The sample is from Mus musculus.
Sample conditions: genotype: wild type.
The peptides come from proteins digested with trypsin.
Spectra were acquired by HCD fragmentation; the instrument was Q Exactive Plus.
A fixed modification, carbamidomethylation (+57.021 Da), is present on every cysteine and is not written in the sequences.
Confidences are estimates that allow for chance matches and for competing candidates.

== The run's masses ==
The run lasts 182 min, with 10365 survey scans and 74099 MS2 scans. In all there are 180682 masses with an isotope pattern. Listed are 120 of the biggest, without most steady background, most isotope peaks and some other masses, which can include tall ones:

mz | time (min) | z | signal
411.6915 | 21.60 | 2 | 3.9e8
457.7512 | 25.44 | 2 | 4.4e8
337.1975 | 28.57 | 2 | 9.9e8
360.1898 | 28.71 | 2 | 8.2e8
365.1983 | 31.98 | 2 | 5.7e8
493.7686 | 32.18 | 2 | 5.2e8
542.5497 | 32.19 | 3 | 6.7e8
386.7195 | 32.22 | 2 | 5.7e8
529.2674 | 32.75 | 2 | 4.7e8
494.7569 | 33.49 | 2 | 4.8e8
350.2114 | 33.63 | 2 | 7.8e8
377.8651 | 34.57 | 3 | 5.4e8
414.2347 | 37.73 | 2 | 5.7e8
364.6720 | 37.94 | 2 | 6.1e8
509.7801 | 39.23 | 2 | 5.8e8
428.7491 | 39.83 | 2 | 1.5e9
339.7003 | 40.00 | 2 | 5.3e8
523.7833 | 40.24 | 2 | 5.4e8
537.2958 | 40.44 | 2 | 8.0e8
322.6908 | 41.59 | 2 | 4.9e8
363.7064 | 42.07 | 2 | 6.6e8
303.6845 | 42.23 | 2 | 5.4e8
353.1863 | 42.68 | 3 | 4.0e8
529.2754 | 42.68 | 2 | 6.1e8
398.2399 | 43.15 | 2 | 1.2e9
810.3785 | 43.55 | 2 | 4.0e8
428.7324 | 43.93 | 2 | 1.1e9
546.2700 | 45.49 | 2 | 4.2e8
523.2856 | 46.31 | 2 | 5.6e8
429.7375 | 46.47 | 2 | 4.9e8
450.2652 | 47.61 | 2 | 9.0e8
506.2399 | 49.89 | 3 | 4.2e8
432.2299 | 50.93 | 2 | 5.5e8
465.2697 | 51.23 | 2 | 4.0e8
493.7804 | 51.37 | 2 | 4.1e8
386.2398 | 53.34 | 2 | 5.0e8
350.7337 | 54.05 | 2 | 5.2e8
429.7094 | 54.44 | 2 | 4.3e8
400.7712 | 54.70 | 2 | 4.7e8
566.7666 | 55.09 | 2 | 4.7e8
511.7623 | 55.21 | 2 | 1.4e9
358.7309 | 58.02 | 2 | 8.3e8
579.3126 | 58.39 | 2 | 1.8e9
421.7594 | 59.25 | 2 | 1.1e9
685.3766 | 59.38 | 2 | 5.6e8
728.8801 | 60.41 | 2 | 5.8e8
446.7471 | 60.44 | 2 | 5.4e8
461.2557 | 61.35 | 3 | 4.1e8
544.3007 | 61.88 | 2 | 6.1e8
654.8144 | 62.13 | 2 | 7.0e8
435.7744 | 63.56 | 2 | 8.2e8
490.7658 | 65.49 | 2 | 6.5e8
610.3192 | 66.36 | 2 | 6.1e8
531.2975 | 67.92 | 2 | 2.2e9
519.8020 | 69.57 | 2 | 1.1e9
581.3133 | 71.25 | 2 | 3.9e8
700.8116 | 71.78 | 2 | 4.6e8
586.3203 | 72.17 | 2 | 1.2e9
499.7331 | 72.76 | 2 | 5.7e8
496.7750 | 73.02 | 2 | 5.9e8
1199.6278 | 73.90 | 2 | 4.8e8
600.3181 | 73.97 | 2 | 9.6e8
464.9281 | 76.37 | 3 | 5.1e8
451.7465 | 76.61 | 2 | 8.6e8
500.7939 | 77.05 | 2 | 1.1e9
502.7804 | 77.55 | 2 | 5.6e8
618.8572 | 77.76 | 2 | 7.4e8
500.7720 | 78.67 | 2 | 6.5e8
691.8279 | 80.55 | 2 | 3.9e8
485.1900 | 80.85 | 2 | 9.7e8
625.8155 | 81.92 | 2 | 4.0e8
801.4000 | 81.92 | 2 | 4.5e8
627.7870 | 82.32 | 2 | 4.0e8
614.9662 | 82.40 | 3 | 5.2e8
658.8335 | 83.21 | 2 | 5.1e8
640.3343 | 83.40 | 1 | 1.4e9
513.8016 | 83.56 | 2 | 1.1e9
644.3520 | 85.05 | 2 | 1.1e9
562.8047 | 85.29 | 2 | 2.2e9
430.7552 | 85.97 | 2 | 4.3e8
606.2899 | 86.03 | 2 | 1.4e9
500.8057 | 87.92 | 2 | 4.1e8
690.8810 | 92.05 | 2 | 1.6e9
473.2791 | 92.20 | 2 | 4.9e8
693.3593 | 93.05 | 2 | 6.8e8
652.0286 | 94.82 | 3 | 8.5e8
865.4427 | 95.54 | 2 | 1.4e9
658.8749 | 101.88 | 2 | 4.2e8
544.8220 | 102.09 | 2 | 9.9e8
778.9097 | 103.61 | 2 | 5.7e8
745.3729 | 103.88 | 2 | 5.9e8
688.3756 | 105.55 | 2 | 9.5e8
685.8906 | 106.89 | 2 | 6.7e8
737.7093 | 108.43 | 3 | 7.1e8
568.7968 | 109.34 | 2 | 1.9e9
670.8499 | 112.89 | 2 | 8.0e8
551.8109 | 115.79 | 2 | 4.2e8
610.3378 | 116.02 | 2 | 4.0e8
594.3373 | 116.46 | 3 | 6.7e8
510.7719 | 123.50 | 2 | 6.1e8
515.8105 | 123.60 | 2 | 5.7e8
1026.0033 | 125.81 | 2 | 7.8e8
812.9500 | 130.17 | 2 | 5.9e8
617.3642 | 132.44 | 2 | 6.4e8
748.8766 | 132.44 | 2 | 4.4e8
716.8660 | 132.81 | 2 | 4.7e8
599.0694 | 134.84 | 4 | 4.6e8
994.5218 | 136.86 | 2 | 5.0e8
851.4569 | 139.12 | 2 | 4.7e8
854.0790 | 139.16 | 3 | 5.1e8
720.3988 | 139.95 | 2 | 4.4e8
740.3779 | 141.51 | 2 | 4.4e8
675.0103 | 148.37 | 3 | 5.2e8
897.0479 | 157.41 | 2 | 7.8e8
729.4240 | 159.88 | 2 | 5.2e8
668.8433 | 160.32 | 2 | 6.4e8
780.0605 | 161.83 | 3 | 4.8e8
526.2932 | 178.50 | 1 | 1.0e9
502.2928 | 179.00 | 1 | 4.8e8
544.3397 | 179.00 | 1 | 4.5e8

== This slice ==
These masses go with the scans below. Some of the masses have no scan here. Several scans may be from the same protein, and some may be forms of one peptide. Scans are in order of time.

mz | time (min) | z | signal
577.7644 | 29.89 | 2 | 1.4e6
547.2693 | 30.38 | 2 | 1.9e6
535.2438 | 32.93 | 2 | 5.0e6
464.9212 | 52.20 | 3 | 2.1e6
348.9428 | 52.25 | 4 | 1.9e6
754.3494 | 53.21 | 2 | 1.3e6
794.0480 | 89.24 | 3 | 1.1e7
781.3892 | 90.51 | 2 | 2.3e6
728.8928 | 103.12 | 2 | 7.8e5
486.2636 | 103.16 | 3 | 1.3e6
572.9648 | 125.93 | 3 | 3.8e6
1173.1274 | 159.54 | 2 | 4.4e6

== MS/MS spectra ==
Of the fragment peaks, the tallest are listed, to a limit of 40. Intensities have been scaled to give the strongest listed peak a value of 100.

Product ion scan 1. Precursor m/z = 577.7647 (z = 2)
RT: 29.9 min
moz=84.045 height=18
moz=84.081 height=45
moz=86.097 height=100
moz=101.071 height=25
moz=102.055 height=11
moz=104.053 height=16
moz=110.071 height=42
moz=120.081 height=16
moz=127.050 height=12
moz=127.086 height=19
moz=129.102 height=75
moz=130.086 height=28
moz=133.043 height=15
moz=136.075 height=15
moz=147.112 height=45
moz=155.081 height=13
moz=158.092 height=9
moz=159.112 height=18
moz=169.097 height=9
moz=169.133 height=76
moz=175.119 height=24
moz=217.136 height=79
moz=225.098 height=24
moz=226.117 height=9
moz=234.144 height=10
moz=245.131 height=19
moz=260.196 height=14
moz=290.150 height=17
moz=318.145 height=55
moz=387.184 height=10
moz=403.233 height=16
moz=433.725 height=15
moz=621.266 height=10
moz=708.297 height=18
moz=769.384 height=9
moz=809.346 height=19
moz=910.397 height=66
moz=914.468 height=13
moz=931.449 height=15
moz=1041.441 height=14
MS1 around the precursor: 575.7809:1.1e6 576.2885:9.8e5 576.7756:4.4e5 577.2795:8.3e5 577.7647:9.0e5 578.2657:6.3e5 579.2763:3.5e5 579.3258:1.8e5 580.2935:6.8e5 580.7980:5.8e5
Peptide: IMTTSSEEEK
Estimated confidence: 99%
Source protein: Dystonin (Dst, Q91ZU6)
Explained peaks: 84.05 = Imm-E-H2O; 84.08 = Imm-K-NH3; 86.10 = Imm-L/I; 102.06 = Imm-E; 104.05 = Imm-M; 129.10 = y1-H2O; 130.09 = y1-NH3; 147.11 = y1; 217.14 = a2; 245.13 = b2; 387.18 = y3-H2O; 621.27 = y5; 708.30 = y6; 809.35 = y7; 910.40 = y8; 1041.44 = y9

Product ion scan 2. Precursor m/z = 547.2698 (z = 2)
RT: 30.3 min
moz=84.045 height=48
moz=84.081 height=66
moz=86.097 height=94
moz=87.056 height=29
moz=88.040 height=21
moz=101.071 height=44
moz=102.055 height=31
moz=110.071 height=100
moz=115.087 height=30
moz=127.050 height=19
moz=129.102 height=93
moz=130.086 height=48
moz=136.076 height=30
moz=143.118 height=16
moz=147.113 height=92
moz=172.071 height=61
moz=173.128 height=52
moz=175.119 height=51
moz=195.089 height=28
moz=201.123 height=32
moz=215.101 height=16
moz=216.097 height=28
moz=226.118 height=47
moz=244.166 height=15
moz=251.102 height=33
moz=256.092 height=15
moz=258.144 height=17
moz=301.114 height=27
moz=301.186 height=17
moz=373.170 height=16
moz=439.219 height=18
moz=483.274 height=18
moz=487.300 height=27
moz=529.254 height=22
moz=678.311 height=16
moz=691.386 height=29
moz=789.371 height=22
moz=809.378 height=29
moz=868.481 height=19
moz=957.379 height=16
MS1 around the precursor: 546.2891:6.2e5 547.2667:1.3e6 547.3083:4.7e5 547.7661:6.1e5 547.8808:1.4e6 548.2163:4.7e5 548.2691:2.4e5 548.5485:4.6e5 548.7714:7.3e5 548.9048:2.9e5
Peptide: GNLNQQYEK
Estimated confidence: 99%
Source protein: Dystonin (Dst, Q91ZU6)
Explained peaks: 84.05 = Imm-E-H2O; 84.08 = Imm-K-NH3; 86.10 = Imm-L/I; 87.06 = Imm-N; 101.07 = Imm-Q; 102.06 = Imm-E; 129.10 = y1-H2O; 130.09 = y1-NH3; 136.08 = Imm-Y; 147.11 = y1; 172.07 = b2; 258.14 = y2-H2O; 439.22 = y3; 678.31 = y5-NH3; 809.38 = y6

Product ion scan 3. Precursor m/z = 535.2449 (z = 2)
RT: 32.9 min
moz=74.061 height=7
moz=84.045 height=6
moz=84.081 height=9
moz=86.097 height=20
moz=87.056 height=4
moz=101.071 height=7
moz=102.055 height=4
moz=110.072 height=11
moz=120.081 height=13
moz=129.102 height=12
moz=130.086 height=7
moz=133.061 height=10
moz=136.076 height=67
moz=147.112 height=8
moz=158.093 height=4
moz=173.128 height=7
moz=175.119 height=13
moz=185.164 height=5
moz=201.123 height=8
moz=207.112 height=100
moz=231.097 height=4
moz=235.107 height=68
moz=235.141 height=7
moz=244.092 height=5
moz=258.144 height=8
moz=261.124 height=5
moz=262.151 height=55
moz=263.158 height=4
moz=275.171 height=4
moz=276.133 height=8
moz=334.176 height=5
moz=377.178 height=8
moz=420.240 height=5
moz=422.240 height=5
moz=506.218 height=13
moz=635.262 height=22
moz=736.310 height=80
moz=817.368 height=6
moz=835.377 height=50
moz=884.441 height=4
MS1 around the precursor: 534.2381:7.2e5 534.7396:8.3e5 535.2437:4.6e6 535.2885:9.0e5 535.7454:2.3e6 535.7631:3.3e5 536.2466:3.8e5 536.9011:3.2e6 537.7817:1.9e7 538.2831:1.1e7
Peptide: AYVTEEDSR
Estimated confidence: 99%
Source protein: Serine hydrolase BPHL (Bphl, Q8R164)
Explained peaks: 74.06 = Imm-T; 84.05 = Imm-E-H2O; 102.06 = Imm-E; 136.08 = Imm-Y; 158.09 = y1-NH3; 173.13 = internal VT-CO; 175.12 = y1; 201.12 = internal VT; 207.11 = a2; 231.10 = internal TE; 235.11 = b2; 262.15 = y2; 334.18 = b3; 377.18 = y3; 506.22 = y4; 635.26 = y5; 736.31 = y6; 817.37 = y7-H2O; 835.38 = y7

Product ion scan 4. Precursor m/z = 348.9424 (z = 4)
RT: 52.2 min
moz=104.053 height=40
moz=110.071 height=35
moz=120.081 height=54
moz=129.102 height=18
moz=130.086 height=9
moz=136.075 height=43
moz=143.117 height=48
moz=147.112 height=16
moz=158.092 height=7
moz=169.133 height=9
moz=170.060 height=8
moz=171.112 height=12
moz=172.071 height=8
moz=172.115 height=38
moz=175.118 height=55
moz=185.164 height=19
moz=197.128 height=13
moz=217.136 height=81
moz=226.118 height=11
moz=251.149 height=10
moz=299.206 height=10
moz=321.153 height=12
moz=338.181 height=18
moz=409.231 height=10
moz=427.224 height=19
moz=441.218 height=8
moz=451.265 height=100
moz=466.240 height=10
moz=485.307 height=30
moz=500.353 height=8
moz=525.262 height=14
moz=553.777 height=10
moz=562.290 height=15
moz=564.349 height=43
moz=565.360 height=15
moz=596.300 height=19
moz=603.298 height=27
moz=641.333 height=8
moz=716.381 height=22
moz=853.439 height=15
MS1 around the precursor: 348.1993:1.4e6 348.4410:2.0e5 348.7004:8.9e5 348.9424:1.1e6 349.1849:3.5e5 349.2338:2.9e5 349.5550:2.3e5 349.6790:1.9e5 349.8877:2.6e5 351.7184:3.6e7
Peptide: VAVNGVHLHYQR
Estimated confidence: 95%
Source protein: Serine hydrolase BPHL (Bphl, Q8R164)
Explained peaks: 110.07 = Imm-H; 136.08 = Imm-Y; 143.12 = a2; 158.09 = y1-NH3; 171.11 = b2; 175.12 = y1; 427.22 = y6^2+; 466.24 = y3; 553.78 = y9-NH3^2+; 562.29 = y9^2+; 603.30 = y4; 716.38 = y5; 853.44 = y6

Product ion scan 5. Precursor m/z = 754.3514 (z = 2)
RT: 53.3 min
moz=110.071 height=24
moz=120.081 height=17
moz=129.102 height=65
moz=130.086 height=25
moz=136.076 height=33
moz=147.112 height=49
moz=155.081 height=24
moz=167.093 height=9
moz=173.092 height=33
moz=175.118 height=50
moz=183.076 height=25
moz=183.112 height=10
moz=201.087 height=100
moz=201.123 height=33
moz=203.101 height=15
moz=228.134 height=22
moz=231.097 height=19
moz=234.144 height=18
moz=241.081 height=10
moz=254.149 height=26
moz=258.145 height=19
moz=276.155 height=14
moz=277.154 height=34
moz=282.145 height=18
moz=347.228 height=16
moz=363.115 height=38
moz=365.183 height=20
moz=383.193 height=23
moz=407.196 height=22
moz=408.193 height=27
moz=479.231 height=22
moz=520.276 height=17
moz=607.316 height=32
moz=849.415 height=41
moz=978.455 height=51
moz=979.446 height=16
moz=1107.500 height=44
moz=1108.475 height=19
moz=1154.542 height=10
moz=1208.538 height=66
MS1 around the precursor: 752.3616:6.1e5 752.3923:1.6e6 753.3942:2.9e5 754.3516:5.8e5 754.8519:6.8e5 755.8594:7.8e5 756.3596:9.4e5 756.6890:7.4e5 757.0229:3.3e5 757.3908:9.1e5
Peptide: EAVTEENQSLMEK
Estimated confidence: 99%
Source protein: Dystonin (Dst, Q91ZU6)
Explained peaks: 129.10 = y1-H2O; 130.09 = y1-NH3; 147.11 = y1; 173.09 = a2; 183.08 = b2-H2O; 183.11 = internal VT-H2O; 201.09 = b2; 201.12 = internal VT; 203.10 = internal TE-CO; 231.10 = internal TE; 258.15 = y2-H2O; 276.16 = y2; 282.15 = b3-H2O; 383.19 = b4-H2O; 407.20 = y3; 520.28 = y4; 607.32 = y5; 849.42 = y7; 978.46 = y8; 1107.50 = y9; 1208.54 = y10

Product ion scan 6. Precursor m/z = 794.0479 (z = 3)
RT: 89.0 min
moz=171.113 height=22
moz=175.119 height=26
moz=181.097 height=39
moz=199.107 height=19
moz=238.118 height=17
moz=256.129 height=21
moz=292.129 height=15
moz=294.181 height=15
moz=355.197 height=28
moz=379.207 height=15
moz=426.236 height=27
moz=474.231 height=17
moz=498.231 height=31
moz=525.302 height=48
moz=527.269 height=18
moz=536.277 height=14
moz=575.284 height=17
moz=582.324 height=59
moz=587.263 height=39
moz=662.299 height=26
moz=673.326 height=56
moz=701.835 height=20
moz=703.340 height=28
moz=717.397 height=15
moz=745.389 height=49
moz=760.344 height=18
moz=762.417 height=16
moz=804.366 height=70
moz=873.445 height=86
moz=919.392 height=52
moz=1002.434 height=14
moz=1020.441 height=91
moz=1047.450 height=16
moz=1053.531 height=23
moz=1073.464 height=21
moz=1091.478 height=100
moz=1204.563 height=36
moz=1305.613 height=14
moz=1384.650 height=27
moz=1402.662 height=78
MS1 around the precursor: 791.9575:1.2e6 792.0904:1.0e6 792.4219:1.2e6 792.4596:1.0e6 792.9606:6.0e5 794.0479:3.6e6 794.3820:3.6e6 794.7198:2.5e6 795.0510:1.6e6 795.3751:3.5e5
Peptide: GYGYSRPPDRDFPRDFFER via the M+3 peak
Estimated confidence: 50%
Source protein: Serine hydrolase BPHL (Bphl, Q8R164), if the peptide is right
Explained peaks: 175.12 = y1; 575.28 = b10^2+; 1384.65 = y10

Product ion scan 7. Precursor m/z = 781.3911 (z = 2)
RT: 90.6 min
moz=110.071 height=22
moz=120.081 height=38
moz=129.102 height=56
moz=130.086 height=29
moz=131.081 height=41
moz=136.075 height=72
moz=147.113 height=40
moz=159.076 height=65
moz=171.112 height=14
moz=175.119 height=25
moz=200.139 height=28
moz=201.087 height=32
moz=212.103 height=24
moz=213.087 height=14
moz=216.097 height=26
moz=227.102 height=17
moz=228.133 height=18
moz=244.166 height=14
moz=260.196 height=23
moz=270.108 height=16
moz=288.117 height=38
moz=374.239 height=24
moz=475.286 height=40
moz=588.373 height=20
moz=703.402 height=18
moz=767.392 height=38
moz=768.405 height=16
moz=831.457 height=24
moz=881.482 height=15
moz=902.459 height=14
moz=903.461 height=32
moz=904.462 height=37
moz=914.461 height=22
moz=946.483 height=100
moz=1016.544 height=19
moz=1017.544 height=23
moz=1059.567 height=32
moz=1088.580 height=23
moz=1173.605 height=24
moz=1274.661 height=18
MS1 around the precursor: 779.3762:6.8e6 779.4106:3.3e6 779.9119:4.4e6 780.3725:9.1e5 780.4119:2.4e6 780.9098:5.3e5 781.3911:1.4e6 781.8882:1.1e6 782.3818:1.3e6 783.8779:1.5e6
Peptide: SAETNIDQDITNLK
Estimated confidence: 99%
Source protein: Dystonin (Dst, Q91ZU6)
Explained peaks: 129.10 = y1-H2O; 130.09 = y1-NH3; 131.08 = a2; 147.11 = y1; 159.08 = b2; 200.14 = internal NI-CO; 201.09 = internal AE; 216.10 = internal TN; 228.13 = internal NI; 260.20 = y2; 270.11 = b3-H2O; 288.12 = b3; 374.24 = y3; 475.29 = y4; 588.37 = y5; 703.40 = y6; 831.46 = y7; 946.48 = y8; 1059.57 = y9; 1173.61 = y10; 1274.66 = y11

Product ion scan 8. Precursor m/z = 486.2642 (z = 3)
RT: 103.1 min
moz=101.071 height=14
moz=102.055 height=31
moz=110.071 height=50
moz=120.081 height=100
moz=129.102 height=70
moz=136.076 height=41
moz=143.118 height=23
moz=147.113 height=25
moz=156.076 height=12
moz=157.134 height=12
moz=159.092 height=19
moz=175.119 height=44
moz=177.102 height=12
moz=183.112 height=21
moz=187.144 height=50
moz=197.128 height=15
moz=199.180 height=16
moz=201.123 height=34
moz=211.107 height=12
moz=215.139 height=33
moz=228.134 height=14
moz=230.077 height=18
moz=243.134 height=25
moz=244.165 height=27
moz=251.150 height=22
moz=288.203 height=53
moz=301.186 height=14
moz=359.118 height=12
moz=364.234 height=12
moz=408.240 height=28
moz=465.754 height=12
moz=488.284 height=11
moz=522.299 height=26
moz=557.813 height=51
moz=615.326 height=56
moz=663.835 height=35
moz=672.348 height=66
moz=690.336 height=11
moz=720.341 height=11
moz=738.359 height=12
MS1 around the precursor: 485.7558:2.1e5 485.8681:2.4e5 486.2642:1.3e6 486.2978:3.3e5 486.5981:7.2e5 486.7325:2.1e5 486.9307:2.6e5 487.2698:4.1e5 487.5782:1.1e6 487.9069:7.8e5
Peptide: LNDALDRLEELR
Estimated confidence: 99%
Source protein: Dystonin (Dst, Q91ZU6)
Explained peaks: 102.06 = Imm-E; 175.12 = y1; 211.11 = b2-NH3; 228.13 = b2; 288.20 = y2; 408.24 = y6^2+; 465.75 = y7^2+; 522.30 = y8^2+; 557.81 = y9^2+; 615.33 = y10^2+; 663.84 = y11-NH3^2+; 672.35 = y11^2+

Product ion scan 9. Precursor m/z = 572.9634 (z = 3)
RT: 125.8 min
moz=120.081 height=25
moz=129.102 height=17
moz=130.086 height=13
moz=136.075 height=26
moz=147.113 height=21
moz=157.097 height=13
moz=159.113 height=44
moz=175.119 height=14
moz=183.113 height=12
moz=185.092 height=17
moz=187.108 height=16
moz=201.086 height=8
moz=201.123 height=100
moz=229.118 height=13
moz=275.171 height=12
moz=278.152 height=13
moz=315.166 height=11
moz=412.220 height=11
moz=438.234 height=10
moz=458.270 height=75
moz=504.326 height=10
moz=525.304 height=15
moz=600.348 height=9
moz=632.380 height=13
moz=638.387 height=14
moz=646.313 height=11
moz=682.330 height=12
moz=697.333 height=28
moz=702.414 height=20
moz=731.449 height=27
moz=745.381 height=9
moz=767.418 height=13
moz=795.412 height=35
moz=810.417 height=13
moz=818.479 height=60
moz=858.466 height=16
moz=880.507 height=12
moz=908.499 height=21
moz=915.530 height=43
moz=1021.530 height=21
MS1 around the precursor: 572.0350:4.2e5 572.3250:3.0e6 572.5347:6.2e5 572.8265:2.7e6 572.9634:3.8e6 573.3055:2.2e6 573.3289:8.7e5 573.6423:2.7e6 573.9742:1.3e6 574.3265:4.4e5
Peptide: SVVSWHYLVNEIDR
Estimated confidence: 90%
Source protein: Dystonin (Dst, Q91ZU6)
Explained peaks: 136.08 = Imm-Y; 159.11 = a2; 175.12 = y1; 187.11 = b2; 646.31 = y5; 745.38 = y6; 858.47 = y7; 1021.53 = y8
Looks chimeric with: FGRYSALIIGMAYGAK, charge 3, m/z 573.31; its peaks: 147.11 = y1; 275.17 = y3; 438.23 = y4; 682.33 = b6; 697.33 = y7; 795.41 = b7; 810.42 = y8; 908.50 = b8

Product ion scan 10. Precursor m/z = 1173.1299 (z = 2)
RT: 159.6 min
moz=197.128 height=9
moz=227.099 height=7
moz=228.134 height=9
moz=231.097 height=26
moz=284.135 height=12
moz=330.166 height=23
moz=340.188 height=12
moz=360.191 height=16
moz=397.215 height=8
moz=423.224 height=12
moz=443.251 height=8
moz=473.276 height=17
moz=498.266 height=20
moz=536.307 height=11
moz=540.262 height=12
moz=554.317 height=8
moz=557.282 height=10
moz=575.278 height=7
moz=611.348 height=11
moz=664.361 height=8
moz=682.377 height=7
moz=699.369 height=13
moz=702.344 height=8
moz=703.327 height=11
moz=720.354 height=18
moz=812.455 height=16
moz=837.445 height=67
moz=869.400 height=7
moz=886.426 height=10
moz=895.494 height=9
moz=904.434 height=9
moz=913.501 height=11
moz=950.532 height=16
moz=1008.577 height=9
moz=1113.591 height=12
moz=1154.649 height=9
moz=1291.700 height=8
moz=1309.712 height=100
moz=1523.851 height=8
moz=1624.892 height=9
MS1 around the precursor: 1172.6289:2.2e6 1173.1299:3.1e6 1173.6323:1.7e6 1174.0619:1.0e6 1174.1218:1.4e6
Peptide: ISEIQ[Deamidated]MTAPLKLSYTDKLHR
Estimated confidence: 35%
Lower-ranked matches: ISEIQMTAPLKLSYTDKLHR via the M+1 peak, probability 15%
Either deamidation, or the instrument picked a heavier isotope.
Source protein: Dystonin (Dst, Q91ZU6), if the peptide is right
Explained peaks for the first candidate: 330.17 = b3; 443.25 = b4; 703.33 = b6; 1309.71 = b12-NH3; 1523.85 = y13-H2O; 1624.89 = y14-H2O

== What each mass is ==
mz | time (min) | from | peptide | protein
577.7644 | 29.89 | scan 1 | IMTTSSEEEK | Dst
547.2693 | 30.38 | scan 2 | GNLNQQYEK | Dst
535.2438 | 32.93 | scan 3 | AYVTEEDSR | Bphl
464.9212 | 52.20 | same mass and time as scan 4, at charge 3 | VAVNGVHLHYQR | Bphl
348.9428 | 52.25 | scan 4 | VAVNGVHLHYQR | Bphl
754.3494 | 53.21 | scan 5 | EAVTEENQSLMEK | Dst
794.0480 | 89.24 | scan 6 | GYGYSRPPDRDFPRDFFER via the M+3 peak (only a guess) | Bphl, if the peptide is right
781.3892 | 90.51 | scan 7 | SAETNIDQDITNLK | Dst
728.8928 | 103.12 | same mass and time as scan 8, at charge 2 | LNDALDRLEELR | Dst
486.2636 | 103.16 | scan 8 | LNDALDRLEELR | Dst
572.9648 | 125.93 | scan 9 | SVVSWHYLVNEIDR | Dst
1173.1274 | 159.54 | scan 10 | ISEIQ[Deamidated]MTAPLKLSYTDKLHR (only a guess) | Dst, if the peptide is right

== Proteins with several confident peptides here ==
- Scans 1, 2, 5, 7, 8 and 9: 6 peptides of Dystonin (Dst, Q91ZU6). These scans cover residues 974-987, 3770-3778, 4961-4973, 5717-5726, 6382-6395 and 6988-6999 of its 7393 residues. Scan 10 may belong here too.
- Scans 3 and 4: 2 peptides of Serine hydrolase BPHL (Bphl, Q8R164). These scans cover residues 44-55 and 166-174 of its 291 residues. Scan 6 may belong here too.